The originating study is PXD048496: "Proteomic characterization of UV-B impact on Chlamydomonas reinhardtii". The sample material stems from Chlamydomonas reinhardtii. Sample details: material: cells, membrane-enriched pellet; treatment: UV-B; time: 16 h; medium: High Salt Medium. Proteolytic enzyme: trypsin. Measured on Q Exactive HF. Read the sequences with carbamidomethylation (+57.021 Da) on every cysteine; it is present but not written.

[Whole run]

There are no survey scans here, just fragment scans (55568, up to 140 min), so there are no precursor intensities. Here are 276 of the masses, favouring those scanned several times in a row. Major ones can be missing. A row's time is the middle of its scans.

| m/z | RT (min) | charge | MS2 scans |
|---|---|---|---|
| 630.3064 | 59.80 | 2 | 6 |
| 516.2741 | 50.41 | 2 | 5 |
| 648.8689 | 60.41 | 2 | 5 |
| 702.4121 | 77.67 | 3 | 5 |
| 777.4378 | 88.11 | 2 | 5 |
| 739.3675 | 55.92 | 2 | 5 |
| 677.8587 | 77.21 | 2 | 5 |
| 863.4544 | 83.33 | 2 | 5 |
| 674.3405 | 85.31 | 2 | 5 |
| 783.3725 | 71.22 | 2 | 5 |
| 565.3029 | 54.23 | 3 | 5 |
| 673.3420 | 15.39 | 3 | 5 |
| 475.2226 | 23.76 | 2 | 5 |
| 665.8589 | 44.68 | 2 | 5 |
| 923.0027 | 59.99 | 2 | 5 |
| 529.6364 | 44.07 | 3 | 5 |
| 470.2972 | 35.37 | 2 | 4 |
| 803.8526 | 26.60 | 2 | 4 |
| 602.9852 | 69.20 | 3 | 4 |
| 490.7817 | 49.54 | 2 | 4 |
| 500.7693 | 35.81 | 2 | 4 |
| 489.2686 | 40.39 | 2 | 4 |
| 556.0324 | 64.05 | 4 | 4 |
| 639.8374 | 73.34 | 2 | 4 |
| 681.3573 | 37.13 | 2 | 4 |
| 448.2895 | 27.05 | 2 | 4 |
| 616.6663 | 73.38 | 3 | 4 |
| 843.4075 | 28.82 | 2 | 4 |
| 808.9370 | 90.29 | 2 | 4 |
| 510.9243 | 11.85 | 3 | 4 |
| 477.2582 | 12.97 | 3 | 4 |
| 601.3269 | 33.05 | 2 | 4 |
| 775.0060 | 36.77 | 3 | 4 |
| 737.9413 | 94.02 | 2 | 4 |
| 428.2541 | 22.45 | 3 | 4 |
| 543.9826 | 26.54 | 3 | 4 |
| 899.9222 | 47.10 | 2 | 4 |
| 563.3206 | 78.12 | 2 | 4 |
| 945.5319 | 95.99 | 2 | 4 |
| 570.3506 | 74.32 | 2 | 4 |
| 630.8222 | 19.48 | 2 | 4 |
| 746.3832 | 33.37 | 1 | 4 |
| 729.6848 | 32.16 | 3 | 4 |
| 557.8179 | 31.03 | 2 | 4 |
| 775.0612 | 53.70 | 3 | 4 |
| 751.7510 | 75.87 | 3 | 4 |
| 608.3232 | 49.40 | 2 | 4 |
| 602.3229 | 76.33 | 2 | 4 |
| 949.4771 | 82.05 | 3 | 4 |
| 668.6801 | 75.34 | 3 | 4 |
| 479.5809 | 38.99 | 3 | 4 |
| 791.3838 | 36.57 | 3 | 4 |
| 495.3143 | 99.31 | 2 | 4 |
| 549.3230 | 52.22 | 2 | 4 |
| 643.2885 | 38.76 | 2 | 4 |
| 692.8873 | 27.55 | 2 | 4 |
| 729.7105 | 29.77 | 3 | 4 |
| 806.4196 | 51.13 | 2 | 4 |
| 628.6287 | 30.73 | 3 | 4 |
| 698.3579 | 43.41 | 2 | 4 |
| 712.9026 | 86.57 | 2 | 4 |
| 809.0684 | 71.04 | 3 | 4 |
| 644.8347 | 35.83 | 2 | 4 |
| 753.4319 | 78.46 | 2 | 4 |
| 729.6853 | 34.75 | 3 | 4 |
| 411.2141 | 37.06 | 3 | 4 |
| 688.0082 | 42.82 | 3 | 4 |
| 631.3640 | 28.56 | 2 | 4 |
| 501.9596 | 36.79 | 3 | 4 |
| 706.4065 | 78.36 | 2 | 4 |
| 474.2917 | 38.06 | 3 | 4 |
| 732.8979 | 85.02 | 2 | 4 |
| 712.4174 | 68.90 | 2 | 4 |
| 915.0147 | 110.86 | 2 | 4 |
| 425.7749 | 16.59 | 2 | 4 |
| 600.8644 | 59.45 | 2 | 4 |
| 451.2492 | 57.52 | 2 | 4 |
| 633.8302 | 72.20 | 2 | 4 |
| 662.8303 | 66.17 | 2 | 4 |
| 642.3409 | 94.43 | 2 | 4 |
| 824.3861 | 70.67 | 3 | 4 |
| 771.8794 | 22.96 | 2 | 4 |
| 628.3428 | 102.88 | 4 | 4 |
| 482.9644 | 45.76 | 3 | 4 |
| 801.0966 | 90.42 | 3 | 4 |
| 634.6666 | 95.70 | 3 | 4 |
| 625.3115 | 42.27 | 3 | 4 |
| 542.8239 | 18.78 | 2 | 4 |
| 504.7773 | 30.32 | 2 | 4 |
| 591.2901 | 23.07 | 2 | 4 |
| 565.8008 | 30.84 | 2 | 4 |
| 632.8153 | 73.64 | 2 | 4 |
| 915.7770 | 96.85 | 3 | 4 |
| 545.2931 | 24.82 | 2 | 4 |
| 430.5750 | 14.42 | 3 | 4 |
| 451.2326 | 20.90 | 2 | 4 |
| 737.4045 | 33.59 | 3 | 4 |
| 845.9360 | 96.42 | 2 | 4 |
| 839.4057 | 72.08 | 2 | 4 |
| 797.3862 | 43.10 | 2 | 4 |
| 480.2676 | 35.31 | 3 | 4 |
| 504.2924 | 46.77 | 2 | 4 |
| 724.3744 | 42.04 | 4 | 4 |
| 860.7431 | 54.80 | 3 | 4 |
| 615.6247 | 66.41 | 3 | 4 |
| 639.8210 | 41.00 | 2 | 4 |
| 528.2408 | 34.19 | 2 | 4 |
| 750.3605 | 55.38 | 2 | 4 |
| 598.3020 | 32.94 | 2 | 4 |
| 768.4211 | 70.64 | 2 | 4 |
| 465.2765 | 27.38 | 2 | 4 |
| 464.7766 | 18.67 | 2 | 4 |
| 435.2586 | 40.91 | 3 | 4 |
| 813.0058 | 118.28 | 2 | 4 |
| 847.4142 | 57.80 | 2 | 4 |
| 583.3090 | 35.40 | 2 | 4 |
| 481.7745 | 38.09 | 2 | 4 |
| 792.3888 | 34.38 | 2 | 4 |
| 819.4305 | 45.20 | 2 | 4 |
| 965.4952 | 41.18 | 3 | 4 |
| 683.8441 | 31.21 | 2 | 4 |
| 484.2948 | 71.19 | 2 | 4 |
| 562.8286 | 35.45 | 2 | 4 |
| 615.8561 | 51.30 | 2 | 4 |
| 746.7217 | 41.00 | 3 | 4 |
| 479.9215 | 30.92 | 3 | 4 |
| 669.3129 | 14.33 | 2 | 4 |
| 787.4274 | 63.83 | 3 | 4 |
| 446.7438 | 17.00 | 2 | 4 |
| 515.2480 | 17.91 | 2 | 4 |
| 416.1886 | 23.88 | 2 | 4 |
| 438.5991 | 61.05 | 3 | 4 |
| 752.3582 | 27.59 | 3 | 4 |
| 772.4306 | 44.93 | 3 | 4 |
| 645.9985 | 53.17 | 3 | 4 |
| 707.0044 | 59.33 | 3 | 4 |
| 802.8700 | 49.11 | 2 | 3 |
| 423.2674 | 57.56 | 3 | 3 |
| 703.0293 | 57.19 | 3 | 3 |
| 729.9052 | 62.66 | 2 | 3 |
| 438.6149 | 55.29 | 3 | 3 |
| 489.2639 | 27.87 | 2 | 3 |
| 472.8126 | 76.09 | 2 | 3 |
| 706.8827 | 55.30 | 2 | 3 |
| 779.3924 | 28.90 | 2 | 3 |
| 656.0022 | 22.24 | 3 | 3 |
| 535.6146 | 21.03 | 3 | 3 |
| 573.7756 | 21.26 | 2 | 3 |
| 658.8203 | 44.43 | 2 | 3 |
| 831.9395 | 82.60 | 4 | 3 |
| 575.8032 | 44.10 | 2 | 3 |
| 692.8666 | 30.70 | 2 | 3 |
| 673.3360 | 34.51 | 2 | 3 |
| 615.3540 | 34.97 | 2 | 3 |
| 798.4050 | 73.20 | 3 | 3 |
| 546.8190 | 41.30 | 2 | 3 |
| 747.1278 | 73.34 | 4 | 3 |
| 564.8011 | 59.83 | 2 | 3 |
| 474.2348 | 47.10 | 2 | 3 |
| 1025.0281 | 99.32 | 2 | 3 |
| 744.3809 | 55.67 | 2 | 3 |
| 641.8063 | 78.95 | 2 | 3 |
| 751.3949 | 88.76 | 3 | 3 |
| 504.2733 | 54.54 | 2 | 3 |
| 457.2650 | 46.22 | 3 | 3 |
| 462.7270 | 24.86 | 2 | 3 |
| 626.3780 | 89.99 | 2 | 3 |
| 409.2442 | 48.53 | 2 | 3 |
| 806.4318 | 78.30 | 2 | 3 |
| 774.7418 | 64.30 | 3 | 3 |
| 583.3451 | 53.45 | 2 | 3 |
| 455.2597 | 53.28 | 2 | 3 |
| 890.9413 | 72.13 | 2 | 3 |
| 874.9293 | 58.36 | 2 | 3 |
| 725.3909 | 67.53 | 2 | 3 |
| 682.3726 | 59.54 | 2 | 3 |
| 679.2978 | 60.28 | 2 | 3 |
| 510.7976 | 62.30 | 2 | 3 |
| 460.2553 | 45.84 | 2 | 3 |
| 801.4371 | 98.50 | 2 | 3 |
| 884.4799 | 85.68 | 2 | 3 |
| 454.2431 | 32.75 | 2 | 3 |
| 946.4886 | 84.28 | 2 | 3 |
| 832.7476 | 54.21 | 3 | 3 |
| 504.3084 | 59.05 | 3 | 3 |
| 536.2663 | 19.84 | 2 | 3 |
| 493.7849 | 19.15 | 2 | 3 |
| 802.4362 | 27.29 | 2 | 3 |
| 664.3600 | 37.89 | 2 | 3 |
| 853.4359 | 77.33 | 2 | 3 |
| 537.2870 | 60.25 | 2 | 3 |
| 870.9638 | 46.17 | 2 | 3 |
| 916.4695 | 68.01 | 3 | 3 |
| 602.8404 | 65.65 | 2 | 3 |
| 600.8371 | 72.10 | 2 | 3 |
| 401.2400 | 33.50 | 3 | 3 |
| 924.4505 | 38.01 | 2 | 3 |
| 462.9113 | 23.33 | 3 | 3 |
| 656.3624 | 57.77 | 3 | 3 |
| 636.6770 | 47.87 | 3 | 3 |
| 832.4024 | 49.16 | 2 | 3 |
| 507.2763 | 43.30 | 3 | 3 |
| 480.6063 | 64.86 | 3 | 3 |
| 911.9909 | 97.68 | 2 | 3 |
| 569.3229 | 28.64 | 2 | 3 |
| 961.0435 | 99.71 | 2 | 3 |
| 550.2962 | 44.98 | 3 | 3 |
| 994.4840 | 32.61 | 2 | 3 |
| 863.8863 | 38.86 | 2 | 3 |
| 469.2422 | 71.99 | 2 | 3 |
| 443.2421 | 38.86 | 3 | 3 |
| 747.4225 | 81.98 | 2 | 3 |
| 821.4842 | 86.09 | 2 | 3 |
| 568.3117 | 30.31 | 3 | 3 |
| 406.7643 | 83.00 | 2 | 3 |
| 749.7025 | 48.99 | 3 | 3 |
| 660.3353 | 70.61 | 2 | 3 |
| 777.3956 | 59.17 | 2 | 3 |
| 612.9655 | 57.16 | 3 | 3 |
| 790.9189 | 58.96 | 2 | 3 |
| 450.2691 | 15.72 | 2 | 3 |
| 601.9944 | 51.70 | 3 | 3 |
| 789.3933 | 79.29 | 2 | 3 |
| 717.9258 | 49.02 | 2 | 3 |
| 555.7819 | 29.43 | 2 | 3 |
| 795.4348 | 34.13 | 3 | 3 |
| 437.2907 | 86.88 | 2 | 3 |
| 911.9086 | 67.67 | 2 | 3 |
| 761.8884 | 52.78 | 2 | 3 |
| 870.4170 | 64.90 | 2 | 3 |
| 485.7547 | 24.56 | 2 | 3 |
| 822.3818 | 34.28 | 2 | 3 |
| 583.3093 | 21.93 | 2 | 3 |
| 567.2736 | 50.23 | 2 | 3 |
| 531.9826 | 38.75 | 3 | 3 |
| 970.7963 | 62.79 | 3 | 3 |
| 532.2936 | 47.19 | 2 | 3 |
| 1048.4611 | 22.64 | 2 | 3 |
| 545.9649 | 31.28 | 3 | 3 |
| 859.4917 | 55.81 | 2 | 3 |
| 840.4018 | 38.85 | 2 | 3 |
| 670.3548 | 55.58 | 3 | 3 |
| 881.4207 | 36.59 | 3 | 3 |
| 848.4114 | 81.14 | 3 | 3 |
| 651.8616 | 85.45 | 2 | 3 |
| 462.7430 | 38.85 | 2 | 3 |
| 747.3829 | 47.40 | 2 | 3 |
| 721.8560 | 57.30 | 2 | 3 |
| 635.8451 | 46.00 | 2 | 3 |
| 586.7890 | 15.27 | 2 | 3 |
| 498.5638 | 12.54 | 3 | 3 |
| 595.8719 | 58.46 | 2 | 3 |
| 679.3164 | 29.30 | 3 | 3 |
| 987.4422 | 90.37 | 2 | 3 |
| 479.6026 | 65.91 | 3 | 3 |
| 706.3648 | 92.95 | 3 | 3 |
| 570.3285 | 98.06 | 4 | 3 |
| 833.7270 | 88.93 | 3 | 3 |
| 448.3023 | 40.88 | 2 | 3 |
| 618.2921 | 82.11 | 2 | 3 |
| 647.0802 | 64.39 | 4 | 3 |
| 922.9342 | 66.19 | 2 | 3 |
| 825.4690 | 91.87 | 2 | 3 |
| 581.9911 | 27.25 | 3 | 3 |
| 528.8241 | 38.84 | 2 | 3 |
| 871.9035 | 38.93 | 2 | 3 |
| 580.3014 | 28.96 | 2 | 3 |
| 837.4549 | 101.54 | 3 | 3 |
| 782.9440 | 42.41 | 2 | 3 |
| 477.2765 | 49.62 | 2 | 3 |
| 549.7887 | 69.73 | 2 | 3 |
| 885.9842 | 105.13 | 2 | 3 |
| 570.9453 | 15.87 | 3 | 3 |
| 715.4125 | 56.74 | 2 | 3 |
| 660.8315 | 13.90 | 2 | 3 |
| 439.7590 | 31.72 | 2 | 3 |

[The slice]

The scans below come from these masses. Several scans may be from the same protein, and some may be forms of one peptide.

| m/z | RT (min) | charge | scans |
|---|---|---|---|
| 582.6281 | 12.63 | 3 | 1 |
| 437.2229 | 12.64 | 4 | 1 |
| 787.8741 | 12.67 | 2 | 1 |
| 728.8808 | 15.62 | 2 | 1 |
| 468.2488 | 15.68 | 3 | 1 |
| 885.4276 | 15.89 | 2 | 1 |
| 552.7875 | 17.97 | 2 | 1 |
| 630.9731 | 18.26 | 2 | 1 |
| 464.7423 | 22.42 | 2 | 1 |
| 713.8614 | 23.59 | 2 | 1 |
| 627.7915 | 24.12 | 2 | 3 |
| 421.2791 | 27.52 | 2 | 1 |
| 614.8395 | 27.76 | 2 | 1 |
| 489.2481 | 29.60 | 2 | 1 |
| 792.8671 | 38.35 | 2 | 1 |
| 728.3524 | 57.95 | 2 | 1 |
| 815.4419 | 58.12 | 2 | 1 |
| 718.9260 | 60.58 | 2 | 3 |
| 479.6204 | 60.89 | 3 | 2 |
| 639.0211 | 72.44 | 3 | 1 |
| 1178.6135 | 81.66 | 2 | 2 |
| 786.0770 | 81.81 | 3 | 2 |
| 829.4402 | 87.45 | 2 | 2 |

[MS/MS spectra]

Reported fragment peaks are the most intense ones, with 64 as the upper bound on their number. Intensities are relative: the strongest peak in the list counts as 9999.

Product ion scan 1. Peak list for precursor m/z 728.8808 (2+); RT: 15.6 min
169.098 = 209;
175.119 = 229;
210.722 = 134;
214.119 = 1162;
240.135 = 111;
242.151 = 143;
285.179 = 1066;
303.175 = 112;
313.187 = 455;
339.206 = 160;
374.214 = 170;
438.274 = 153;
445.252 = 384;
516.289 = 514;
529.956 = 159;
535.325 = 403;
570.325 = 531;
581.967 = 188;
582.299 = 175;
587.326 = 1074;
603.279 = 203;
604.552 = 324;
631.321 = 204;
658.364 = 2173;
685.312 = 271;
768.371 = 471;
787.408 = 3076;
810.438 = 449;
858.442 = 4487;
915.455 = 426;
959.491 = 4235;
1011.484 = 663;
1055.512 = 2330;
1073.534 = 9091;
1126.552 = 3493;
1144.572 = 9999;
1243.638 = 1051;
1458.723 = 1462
Interpreted peaks: y13 (1144.57) | y12 (1073.53) | y10 (858.44) | y11 (959.49) | y13-H2O (1126.55) | y9 (787.41) | y8 (658.36) | b3 (214.12) | y7 (587.33) | y14 (1243.64) | y6 (516.29) | b4 (313.19) | y5 (445.25) | y1 (175.12) | y4 (374.21) | int(AAV) (242.15) | y3 (303.18)
First choice: AAAVANTAEAAAAAGAR, probability 0.99
Protein: Sas10 C-terminal domain-containing protein (CHLRE_09g394399v5, A0A2K3DEF5)

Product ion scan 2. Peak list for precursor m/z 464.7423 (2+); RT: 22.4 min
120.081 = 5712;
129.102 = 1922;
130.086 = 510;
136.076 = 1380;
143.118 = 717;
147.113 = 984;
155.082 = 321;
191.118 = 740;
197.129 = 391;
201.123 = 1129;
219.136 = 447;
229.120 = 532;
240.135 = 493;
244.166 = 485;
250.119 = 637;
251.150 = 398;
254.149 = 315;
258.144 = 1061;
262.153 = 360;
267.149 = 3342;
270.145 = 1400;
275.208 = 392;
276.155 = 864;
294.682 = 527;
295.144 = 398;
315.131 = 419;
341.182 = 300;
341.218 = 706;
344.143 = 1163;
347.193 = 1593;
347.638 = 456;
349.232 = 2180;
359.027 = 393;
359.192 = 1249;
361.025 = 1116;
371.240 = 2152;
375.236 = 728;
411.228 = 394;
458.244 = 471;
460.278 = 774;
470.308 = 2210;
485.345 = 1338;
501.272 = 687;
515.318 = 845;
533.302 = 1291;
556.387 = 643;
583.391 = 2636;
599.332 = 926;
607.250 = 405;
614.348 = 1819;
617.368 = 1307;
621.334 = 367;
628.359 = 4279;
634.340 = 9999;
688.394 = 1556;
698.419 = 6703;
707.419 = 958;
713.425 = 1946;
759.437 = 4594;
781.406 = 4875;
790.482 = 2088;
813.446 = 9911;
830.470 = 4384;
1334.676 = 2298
Interpreted peaks: y6 (634.34) | immonium F (120.08) | y7 (781.41) | a2 (267.15) | y1-H2O (129.10) | y3 (347.19) | int(SSLA) (359.19) | y2-H2O (258.14) | y1 (147.11) | y2 (276.16) | y4 (460.28) | y1-NH3 (130.09) | b2 (295.14)
First choice: FFSSLAEK, probability 0.99
Protein: Large ribosomal subunit protein uL15/eL18 domain-containing protein (CHLRE_02g115200v5, A8I2T0)
Probably mixed in: IDDIVPVR (2+, m/z 463.77): b2 (229.12) | b3 (344.14) | y3 (371.24) | y4 (470.31) | y5 (583.39) | y6 (698.42) | y7 (813.45)

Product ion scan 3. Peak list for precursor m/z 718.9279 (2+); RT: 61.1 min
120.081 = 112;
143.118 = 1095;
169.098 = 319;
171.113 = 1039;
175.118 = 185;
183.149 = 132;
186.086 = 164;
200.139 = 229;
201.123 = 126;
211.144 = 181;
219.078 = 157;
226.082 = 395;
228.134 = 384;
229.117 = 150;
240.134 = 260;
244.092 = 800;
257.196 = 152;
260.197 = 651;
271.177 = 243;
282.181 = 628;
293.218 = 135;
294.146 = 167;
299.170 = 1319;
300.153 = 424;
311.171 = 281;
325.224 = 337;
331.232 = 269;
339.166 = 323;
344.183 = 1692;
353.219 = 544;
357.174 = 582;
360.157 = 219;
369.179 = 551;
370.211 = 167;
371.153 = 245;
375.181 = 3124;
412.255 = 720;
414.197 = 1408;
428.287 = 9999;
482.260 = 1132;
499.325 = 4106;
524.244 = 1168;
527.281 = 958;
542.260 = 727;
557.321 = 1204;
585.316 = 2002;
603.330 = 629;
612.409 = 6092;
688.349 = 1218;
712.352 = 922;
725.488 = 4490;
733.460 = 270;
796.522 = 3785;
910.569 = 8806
Interpreted peaks: y4 (428.29) | y9 (910.57) | y6 (612.41) | y7 (725.49) | y5 (499.33) | y8 (796.52) | b4 (414.20) | int(INA) (299.17) | a2 (143.12) | b2 (171.11) | b5 (527.28) | b7 (712.35) | int(EN) (244.09) | int(INAI) (412.26) | y2 (260.20) | int(IAP) (282.18) | int(ENI) (357.17) | int(IAPA) (353.22) | b3 (300.15) | int(EN-H2O) (226.08) | int(NI) (228.13) | int(ENI-H2O) (339.17) | int(AP) (169.10) | y3 (331.23) | int(APA) (240.13) | int(NI-CO) (200.14) | int(NA) (186.09) | int(VE) (229.12) | int(VE-CO) (201.12)
First choice: AVENINAIIAPALK, probability 0.99
Protein: phosphopyruvate hydratase (CHLRE_12g513200v5, A8JH98)

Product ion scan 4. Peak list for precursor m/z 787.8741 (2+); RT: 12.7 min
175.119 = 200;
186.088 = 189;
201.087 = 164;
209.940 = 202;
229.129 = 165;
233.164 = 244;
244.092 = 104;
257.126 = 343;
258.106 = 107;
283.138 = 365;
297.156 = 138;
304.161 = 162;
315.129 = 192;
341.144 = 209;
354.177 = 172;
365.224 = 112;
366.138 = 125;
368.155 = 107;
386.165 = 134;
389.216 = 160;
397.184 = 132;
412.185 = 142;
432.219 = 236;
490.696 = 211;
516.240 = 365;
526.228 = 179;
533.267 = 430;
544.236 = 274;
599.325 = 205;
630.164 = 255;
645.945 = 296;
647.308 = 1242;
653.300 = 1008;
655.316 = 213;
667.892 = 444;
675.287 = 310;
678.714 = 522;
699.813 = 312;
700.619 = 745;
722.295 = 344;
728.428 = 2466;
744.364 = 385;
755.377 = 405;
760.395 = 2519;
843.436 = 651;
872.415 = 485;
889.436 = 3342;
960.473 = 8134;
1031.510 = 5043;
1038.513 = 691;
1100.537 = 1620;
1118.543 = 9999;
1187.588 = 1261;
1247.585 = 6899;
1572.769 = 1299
Interpreted peaks: y10 (1118.54) | y8 (960.47) | y11 (1247.59) | y9 (1031.51) | y7 (889.44) | y6 (760.40) | y10-H2O (1100.54) | y5 (647.31) | y7-NH3 (872.42) | y4 (533.27) | y4-NH3 (516.24) | b4 (257.13) | b7 (544.24) | y3 (432.22) | y1 (175.12) | int(GGAE) (315.13) | int(AGG) (186.09) | b7-H2O (526.23) | a4 (229.13) | int(AE) (201.09) | y2 (304.16) | int(QE) (258.11)
First choice: AAGGAESAAELNTQER, probability 0.99
Protein: Sas10 C-terminal domain-containing protein (CHLRE_09g394399v5, A0A2K3DEF5)

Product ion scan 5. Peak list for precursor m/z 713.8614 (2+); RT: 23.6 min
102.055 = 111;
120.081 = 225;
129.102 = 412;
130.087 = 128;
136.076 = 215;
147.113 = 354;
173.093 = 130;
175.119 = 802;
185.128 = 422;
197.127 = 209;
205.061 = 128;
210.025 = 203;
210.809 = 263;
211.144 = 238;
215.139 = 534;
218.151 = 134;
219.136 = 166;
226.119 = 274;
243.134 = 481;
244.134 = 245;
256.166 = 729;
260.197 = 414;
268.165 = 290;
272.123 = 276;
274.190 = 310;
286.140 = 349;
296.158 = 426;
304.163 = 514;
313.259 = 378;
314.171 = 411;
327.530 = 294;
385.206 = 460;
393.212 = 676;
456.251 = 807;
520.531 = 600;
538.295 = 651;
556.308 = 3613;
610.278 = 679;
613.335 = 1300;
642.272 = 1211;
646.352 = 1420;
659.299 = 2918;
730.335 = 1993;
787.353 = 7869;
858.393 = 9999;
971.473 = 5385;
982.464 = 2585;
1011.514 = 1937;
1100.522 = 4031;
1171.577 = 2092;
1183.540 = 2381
Interpreted peaks: y8 (858.39) | y7 (787.35) | y9 (971.47) | y10 (1100.52) | y5 (659.30) | y11 (1171.58) | y6 (730.34) | y5-NH3 (642.27) | b5 (456.25) | y1 (175.12) | b3 (256.17) | int(EL-CO) (215.14) | y2 (304.16) | int(EL) (243.13) | int(LAAE) (385.21) | int(AEL-H2O) (296.16) | b2 (185.13) | int(AEL) (314.17) | int(AAE) (272.12) | int(GAP) (226.12) | immonium E (102.06)
First choice: ALAAELAGAPEEER, probability 0.99
Protein: Sas10 C-terminal domain-containing protein (CHLRE_09g394399v5, A0A2K3DEF5)

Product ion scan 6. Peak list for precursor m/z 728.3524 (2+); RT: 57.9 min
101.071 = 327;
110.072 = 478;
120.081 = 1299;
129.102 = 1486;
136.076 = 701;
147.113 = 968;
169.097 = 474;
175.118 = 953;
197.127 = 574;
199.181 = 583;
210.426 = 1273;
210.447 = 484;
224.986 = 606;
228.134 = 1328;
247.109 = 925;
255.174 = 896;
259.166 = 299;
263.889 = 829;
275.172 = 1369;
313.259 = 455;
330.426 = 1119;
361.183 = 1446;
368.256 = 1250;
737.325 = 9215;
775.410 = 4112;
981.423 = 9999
Interpreted peaks: -
First choice: not identified

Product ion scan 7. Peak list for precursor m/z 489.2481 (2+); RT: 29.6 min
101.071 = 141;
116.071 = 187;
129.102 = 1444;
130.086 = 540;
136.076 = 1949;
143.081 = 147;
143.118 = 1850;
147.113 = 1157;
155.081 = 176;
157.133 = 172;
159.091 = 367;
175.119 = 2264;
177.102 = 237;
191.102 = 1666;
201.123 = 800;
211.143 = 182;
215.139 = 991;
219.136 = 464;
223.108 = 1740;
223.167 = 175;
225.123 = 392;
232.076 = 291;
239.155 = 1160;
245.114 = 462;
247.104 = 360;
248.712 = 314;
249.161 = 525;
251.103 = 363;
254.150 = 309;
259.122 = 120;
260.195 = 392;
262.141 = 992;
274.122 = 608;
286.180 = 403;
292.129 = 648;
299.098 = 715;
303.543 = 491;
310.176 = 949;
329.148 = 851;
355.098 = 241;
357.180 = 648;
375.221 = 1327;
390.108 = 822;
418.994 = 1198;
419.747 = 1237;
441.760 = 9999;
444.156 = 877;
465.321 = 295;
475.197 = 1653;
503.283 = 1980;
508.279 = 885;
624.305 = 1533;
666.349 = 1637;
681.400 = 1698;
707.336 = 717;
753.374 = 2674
Interpreted peaks: y6 (753.37) | y4 (503.28) | immonium Y (136.08) | y5 (666.35) | y1-H2O (129.10) | y3 (375.22) | y1 (147.11) | y2 (262.14) | int(QID) (357.18) | y1-NH3 (130.09) | y2-NH3 (245.11) | b2 (225.12) | immonium Q (101.07)
First choice: [-17.0265]-QLSYQIDK, probability 0.90
Protein: Sas10 C-terminal domain-containing protein (CHLRE_09g394399v5, A0A2K3DEF5)

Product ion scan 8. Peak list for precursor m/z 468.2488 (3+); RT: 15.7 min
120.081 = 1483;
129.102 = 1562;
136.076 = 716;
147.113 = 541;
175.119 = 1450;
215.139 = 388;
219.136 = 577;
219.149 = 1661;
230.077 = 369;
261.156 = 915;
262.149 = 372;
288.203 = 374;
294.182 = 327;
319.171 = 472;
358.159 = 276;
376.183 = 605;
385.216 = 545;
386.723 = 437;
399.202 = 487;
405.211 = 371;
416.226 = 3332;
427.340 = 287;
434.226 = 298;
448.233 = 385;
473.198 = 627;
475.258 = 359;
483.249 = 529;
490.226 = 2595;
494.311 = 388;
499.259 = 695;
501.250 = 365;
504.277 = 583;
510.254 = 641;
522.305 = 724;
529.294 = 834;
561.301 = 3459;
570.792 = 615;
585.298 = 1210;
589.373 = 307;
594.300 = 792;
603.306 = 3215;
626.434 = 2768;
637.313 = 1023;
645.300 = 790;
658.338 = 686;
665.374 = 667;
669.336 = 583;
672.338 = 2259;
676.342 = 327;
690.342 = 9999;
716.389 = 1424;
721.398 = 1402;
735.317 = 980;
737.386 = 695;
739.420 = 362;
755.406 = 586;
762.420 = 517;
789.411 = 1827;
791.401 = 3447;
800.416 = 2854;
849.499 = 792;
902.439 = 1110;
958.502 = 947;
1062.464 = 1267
Interpreted peaks: y5 (603.31) | y4 (490.23) | b2++ (129.10) | y6 (716.39) | y5-H2O (585.30) | y2 (261.16) | y4-NH3 (473.20) | y3 (376.18) | b5-H2O (669.34) | y1 (147.11)
First choice: KKDWELLNDNK, probability 0.99
Protein: Heat shock protein 90B (HSP90B, A0A220IUF1)

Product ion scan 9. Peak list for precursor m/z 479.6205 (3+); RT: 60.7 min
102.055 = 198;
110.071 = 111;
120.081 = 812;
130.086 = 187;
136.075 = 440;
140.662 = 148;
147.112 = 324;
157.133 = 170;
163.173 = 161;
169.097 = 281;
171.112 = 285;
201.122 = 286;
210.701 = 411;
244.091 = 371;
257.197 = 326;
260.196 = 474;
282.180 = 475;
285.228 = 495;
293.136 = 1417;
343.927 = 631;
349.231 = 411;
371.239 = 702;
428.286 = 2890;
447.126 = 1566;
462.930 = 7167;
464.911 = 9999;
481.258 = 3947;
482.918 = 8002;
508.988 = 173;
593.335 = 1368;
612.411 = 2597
The same neutral mass as scan 3, in a different charge state and at about the same time. Shared peaks include scan 3's b2, y2, y4 and y6.
Interpreted peaks: y4 (428.29) | y6 (612.41) | y2 (260.20) | y1 (147.11) | b2 (171.11) | immonium E (102.06) | y1-NH3 (130.09)
First choice: AVENINAIIAPALK, probability 0.90
Protein: phosphopyruvate hydratase (CHLRE_12g513200v5, A8JH98)

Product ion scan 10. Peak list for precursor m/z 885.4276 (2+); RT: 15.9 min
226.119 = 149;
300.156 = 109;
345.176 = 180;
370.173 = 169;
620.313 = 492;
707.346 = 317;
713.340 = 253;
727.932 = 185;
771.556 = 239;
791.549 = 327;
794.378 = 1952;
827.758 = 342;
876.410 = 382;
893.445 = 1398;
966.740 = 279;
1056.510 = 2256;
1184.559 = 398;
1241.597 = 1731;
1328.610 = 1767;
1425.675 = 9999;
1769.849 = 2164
Interpreted peaks: y14 (1425.68) | y10 (1056.51) | p (1769.85) | y8 (794.38) | y13 (1328.61) | y12 (1241.60) | y9 (893.45) | y6 (620.31) | y11 (1184.56) | y7 (707.35) | y14++ (713.34) | b4 (345.18) | int(PSGQ) (370.17) | b3-H2O (226.12)
First choice: ATATPSGQYVSSPYGAGR, probability 0.99
Protein: Phosphofructokinase domain-containing protein (CHLRE_06g262900v5, A8HX70)

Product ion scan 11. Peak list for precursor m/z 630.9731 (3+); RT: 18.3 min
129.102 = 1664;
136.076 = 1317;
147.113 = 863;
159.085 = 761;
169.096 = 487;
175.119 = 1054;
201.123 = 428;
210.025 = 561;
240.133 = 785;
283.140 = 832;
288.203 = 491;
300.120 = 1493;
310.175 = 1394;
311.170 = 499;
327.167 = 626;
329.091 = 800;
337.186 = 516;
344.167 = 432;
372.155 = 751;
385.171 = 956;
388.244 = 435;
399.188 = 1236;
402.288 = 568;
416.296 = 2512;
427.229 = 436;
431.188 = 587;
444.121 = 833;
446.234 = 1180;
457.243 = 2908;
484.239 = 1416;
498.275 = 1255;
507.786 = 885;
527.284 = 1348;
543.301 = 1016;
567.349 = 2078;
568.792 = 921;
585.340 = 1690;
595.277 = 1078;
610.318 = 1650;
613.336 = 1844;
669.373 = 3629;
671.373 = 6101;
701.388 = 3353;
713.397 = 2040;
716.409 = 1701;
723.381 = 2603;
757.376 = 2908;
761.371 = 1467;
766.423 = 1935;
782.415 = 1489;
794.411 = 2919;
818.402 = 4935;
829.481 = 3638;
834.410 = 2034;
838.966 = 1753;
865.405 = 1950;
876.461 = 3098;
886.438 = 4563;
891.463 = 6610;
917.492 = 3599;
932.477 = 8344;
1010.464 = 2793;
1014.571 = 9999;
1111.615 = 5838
Interpreted peaks: y6 (876.46) | y3 (457.24) | b7 (757.38) | y5 (713.40) | y4 (585.34) | y1-H2O (129.10) | b6-H2O (610.32) | y2 (310.18) | b5 (527.28) | immonium Y (136.08) | y1 (147.11)
First choice: KPSDVTEEEYQKFYK, probability 0.90
Protein: Heat shock protein 90B (HSP90B, A0A220IUF1)

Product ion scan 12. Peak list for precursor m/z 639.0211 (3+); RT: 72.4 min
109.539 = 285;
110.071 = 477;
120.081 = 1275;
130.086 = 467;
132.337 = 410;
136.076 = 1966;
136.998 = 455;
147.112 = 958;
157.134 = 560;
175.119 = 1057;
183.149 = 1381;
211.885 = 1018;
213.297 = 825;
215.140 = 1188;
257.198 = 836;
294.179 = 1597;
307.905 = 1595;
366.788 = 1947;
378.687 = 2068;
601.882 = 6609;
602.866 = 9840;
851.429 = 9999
Interpreted peaks: -
First choice: no confident match

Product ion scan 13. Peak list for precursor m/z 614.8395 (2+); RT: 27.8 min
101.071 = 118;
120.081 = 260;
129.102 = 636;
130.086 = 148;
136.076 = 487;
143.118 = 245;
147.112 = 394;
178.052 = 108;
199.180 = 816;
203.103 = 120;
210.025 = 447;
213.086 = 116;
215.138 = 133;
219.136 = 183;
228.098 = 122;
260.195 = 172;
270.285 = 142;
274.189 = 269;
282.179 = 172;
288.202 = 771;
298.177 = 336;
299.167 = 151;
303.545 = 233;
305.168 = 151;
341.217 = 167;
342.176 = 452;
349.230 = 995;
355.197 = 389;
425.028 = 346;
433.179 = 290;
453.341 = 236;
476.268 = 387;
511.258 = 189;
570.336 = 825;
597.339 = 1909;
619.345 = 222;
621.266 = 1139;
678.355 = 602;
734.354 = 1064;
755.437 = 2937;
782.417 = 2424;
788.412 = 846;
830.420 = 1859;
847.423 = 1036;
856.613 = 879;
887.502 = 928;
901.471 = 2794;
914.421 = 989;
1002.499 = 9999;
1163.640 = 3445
Interpreted peaks: y9 (1002.50) | y8 (901.47) | y7 (830.42) | a2 (199.18) | y4 (433.18) | immonium Q (101.07)
First choice: LITAIRQPDMA, probability 0.40
Protein: Phosphofructokinase domain-containing protein (CHLRE_06g262900v5, A8HX70), if the peptide is right

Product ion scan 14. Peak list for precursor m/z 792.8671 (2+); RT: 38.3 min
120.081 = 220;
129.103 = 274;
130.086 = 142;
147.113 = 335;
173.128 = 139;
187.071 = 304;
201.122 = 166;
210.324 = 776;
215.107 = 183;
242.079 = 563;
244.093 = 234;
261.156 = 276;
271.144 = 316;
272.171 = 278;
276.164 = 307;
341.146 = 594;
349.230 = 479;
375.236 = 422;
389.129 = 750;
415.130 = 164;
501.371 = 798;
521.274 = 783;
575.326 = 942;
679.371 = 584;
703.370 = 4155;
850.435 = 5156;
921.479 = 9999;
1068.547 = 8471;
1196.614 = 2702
Interpreted peaks: y8 (921.48) | y9 (1068.55) | y7 (850.44) | y6 (703.37) | y10 (1196.61) | y5 (575.33) | b4 (389.13) | b3-H2O (242.08) | y3 (375.24) | y2 (276.16) | int(GE) (187.07) | immonium F (120.08) | int(VT) (201.12) | int(VT-CO) (173.13)
First choice: DSGEQFAFQAEVTR, probability 0.99
Protein: Heat shock protein 90B (HSP90B, A0A220IUF1)

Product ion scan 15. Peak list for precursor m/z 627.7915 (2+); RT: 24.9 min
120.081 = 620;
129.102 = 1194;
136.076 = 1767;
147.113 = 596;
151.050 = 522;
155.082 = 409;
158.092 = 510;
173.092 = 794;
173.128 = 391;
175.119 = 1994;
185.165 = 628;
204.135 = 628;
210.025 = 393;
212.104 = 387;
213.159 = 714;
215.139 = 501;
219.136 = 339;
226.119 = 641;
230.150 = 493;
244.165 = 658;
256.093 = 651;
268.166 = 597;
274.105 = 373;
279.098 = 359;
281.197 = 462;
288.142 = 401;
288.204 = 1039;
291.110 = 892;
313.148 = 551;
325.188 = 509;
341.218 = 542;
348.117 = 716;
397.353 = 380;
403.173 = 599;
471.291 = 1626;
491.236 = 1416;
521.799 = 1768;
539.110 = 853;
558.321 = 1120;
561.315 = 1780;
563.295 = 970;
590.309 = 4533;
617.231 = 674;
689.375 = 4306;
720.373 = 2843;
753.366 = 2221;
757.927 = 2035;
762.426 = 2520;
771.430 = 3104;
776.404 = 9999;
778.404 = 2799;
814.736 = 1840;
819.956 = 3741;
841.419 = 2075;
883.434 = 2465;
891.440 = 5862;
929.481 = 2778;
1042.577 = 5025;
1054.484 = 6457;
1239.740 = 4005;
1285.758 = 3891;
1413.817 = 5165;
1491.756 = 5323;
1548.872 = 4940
Interpreted peaks: y7 (776.40) | y9 (1054.48) | y8 (891.44) | y5 (590.31) | y6 (689.38) | y1 (175.12) | immonium Y (136.08) | y4 (491.24) | a2 (173.09) | y3-NH3 (403.17) | y1-NH3 (158.09)
First choice: AEYDSVVANMR, probability 0.99
Protein: sulfate adenylyltransferase (CHLRE_03g203850v5, A0A2K3DZ59)

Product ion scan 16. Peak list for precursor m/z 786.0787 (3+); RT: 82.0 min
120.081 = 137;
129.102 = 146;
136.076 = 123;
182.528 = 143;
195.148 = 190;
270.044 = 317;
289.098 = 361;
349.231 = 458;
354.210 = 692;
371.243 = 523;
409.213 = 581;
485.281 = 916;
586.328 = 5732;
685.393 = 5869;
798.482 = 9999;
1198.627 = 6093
Interpreted peaks: y7 (798.48) | y11 (1198.63) | y6 (685.39) | y5 (586.33) | y4 (485.28) | y3-NH3 (354.21) | y3 (371.24) | int(CQ) (289.10)
First choice: LTTENICQVVGDDILVTNPVR, probability 0.90
Protein: phosphopyruvate hydratase (CHLRE_12g513200v5, A8JH98)

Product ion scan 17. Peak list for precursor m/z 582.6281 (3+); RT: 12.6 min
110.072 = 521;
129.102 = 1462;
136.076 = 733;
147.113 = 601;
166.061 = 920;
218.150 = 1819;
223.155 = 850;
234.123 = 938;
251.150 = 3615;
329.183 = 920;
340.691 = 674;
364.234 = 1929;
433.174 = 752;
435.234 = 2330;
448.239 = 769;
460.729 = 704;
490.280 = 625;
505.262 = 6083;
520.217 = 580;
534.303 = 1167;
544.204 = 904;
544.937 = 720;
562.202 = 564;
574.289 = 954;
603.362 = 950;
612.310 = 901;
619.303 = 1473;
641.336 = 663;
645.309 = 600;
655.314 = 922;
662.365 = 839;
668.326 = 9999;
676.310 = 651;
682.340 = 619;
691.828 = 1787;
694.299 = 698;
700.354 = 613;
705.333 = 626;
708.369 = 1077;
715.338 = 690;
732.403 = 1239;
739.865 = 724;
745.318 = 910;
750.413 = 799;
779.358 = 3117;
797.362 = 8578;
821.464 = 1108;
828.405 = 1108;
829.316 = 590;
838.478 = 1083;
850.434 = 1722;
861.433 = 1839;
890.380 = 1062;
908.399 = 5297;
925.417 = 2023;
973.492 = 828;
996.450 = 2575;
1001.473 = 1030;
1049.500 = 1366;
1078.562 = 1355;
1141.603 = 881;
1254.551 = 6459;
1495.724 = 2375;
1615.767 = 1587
Interpreted peaks: y6 (668.33) | y7 (797.36) | y11 (1254.55) | y5 (505.26) | y8-NH3 (908.40) | b2 (251.15) | y7-H2O (779.36) | y9 (996.45) | y13 (1495.72) | y8 (925.42) | b3 (364.23) | y2 (218.15) | y12++ (691.83) | y14-NH3 (1615.77) | y1-H2O (129.10) | b9 (1078.56) | b6-H2O (732.40) | b5-H2O (603.36) | y3-H2O (329.18) | b10-H2O++ (612.31) | a2 (223.16) | b6 (750.41) | y4 (448.24) | immonium Y (136.08) | y14+++ (544.94) | b12++ (700.35) | y1 (147.11) | immonium H (110.07)
First choice: IHLKEEAQEYGTEAK, probability 0.99
Protein: Heat shock protein 90B (HSP90B, A0A220IUF1)

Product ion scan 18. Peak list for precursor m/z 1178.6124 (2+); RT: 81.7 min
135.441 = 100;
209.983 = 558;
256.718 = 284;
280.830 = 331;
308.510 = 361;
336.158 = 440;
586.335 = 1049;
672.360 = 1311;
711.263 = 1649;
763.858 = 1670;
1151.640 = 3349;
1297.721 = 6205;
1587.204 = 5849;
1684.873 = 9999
Interpreted peaks: y15 (1684.87) | y12 (1297.72) | b6 (672.36) | y5 (586.34)
First choice: LTTENICQVVGDDILVTNPVR, probability 0.60
Protein: phosphopyruvate hydratase (CHLRE_12g513200v5, A8JH98), if the peptide is right

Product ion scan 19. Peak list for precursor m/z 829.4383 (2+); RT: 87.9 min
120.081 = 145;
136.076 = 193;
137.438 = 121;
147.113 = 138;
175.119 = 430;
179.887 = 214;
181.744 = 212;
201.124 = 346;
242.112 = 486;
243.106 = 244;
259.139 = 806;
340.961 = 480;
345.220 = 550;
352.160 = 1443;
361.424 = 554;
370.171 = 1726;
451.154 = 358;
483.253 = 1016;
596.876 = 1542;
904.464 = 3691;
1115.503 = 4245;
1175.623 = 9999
Interpreted peaks: y11 (1175.62) | y8 (904.46) | b3 (370.17) | b3-H2O (352.16) | b4 (483.25) | y3 (345.22) | b2 (242.11) | y1 (175.12) | int(SI) (201.12) | int(NQ) (243.11)
First choice: [+27.9949]-VNQIGTITESIEAVR, probability 0.35
Protein: phosphopyruvate hydratase (CHLRE_12g513200v5, A8JH98), if the peptide is right

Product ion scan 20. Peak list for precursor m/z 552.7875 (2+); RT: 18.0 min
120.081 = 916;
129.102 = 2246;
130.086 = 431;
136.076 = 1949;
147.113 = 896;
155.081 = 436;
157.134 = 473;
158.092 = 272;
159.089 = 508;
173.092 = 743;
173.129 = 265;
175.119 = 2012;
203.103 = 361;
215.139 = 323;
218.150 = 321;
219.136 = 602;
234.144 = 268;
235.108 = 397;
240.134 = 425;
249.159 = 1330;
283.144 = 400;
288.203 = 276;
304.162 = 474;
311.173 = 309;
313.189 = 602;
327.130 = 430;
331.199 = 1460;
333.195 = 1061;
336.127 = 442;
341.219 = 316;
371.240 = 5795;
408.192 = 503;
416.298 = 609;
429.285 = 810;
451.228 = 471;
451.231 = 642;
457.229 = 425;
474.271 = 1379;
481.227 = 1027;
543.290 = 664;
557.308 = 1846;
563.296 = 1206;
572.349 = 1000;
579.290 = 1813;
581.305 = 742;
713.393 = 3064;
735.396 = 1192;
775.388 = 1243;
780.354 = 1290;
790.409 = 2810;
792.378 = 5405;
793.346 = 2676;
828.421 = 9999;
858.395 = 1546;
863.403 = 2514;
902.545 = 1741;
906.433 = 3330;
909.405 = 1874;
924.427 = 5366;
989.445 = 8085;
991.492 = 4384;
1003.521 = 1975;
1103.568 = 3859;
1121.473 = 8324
Interpreted peaks: y8 (828.42) | y3 (371.24) | y9 (991.49) | y7 (713.39) | y1 (175.12) | immonium Y (136.08) | y5 (557.31) | a2 (249.16) | y1-NH3 (158.09)
First choice: IYDGVADPVR, probability 0.99
Protein: Haloacid dehalogenase (CHLRE_06g278117v5, A0A2K3DNW2)

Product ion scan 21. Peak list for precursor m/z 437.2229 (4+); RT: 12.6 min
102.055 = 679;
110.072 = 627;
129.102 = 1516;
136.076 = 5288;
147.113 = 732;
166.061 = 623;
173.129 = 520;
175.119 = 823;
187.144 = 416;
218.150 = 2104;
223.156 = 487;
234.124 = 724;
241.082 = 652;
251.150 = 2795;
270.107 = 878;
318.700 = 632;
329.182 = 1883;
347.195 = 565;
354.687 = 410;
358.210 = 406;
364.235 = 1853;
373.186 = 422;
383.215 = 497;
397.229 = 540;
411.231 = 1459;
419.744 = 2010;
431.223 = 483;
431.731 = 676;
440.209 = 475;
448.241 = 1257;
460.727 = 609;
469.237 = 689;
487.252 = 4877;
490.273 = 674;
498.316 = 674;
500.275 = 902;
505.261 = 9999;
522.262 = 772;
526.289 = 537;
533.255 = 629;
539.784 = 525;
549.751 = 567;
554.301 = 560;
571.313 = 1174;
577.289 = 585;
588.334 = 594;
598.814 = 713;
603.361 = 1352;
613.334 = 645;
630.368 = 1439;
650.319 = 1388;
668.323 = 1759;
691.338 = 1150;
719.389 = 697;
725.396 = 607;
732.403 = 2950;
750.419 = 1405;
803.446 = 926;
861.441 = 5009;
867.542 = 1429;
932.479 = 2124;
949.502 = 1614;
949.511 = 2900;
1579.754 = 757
The same neutral mass as scan 17, in a different charge state and at about the same time. Shared peaks include that scan's b2, b3, b6, y1, y2, y4, y5 and y6.
Interpreted peaks: y5 (505.26) | immonium Y (136.08) | y5-H2O (487.25) | b6-H2O (732.40) | b8 (949.51) | b2 (251.15) | b8-NH3 (932.48) | y2 (218.15) | y3-H2O (329.18) | b3 (364.24) | y6 (668.32) | y1-H2O (129.10) | b7++ (411.23) | b6 (750.42) | y6-H2O (650.32) | b5-H2O (603.36) | y4 (448.24) | b12-H2O++ (691.34) | b7-H2O (803.45) | int(LKEE) (500.28) | y1 (147.11) | immonium E (102.06) | immonium H (110.07) | y3 (347.20) | b9++ (539.78) | a2 (223.16)
First choice: IHLKEEAQEYGTEAK, probability 0.99
Protein: Heat shock protein 90B (HSP90B, A0A220IUF1)

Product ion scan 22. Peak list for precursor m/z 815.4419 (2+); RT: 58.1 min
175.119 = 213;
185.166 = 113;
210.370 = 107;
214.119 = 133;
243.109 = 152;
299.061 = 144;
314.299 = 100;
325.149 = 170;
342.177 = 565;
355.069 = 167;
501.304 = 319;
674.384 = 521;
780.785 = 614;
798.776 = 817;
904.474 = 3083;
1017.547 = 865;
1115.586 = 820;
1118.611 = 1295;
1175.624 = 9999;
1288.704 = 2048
Interpreted peaks: y11 (1175.62) | y8 (904.47) | y12 (1288.70) | y10 (1118.61) | b3 (342.18) | y6 (674.38) | y1 (175.12) | b3-NH3 (325.15) | int(NQ) (243.11) | b2 (214.12)
First choice: VNQIGTITESIEAVR, probability 0.99
Protein: phosphopyruvate hydratase (CHLRE_12g513200v5, A8JH98)

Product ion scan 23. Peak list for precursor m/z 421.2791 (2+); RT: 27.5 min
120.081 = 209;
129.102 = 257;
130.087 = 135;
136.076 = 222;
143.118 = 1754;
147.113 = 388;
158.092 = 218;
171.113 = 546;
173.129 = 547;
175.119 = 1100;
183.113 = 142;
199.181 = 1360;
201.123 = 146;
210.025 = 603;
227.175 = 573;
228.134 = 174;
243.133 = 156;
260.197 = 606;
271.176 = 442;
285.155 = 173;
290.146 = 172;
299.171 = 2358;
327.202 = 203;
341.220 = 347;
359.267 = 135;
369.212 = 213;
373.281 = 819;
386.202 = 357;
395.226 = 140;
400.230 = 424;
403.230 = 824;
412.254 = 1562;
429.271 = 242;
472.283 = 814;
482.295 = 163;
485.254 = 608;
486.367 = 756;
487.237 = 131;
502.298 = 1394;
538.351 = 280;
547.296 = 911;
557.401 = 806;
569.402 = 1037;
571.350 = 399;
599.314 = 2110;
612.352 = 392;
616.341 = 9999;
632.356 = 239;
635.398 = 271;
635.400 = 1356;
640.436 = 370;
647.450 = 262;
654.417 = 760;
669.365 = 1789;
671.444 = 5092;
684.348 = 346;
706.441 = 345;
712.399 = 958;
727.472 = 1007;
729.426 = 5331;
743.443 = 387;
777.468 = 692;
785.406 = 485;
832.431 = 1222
Interpreted peaks: y6 (671.44) | int(NAL) (299.17) | a2 (143.12) | int(NALL) (412.25) | y3 (373.28) | y5 (557.40) | y6-NH3 (654.42) | y4 (486.37) | y2 (260.20) | b2 (171.11) | y1 (147.11) | y1-H2O (129.10) | b3 (285.16) | y1-NH3 (130.09)
First choice: AVNALLLK, probability 0.90
Protein: phosphopyruvate hydratase (CHLRE_12g513200v5, A8JH98)
Probably mixed in: ILNVLDR (2+, m/z 421.76): y1 (175.12) | b2 (227.18) | y2 (290.15) | b3 (341.22) | y3 (403.23) | y4 (502.30) | y5 (616.34) | y6 (729.43)

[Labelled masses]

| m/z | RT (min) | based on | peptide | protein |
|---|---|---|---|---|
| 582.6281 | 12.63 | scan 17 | IHLKEEAQEYGTEAK | HSP90B |
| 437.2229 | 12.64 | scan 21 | IHLKEEAQEYGTEAK | HSP90B |
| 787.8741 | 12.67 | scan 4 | AAGGAESAAELNTQER | Sas10 C-terminal domain-containing protein (A0A2K3DEF5) |
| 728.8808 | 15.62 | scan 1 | AAAVANTAEAAAAAGAR | Sas10 C-terminal domain-containing protein (A0A2K3DEF5) |
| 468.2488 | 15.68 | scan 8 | KKDWELLNDNK | HSP90B |
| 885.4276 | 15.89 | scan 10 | ATATPSGQYVSSPYGAGR | Phosphofructokinase domain-containing protein (A8HX70) |
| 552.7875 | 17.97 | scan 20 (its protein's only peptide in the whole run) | IYDGVADPVR | Haloacid dehalogenase (A0A2K3DNW2) (rests on one peptide) |
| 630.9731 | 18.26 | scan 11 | KPSDVTEEEYQKFYK | HSP90B |
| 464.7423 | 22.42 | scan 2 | FFSSLAEK | Large ribosomal subunit protein uL15/eL18 domain-containing protein (A8I2T0) |
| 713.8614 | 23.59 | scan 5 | ALAAELAGAPEEER | Sas10 C-terminal domain-containing protein (A0A2K3DEF5) |
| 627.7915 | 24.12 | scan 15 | AEYDSVVANMR | sulfate adenylyltransferase (A0A2K3DZ59) |
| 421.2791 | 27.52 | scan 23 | AVNALLLK | phosphopyruvate hydratase (A8JH98) |
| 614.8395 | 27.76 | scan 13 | LITAIRQPDMA (only a guess) | Phosphofructokinase domain-containing protein (A8HX70), if the peptide is right |
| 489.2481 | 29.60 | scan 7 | [-17.0265]-QLSYQIDK | Sas10 C-terminal domain-containing protein (A0A2K3DEF5) |
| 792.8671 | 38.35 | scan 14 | DSGEQFAFQAEVTR | HSP90B |
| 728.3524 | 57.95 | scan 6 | not assigned | - |
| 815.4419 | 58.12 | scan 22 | VNQIGTITESIEAVR | phosphopyruvate hydratase (A8JH98) |
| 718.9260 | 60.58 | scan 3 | AVENINAIIAPALK | phosphopyruvate hydratase (A8JH98) |
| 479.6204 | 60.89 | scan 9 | AVENINAIIAPALK | phosphopyruvate hydratase (A8JH98) |
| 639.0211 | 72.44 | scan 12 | not assigned | - |
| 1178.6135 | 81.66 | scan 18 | LTTENICQVVGDDILVTNPVR (uncertain) | phosphopyruvate hydratase (A8JH98), if the peptide is right |
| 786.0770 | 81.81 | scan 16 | LTTENICQVVGDDILVTNPVR | phosphopyruvate hydratase (A8JH98) |
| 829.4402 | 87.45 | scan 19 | [+27.9949]-VNQIGTITESIEAVR (only a guess) | phosphopyruvate hydratase (A8JH98), if the peptide is right |

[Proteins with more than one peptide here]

- Scans 1, 4, 5 and 7: 4 peptides of Sas10 C-terminal domain-containing protein (CHLRE_09g394399v5, A0A2K3DEF5). These scans cover residues 359-366, 370-386, 461-476 and 494-507 of its 792 residues.
- Scans 3, 9, 16, 22 and 23: 4 peptides of phosphopyruvate hydratase (CHLRE_12g513200v5, A8JH98). These scans cover residues 109-122, 351-371 and 380-402 of its 477 residues. Scans 18 and 19 may belong here too.
- Scans 8, 11, 14, 17 and 21: 4 peptides of Heat shock protein 90B (HSP90B, A0A220IUF1). These scans cover residues 67-80, 243-257, 333-343 and 349-363 of its 819 residues.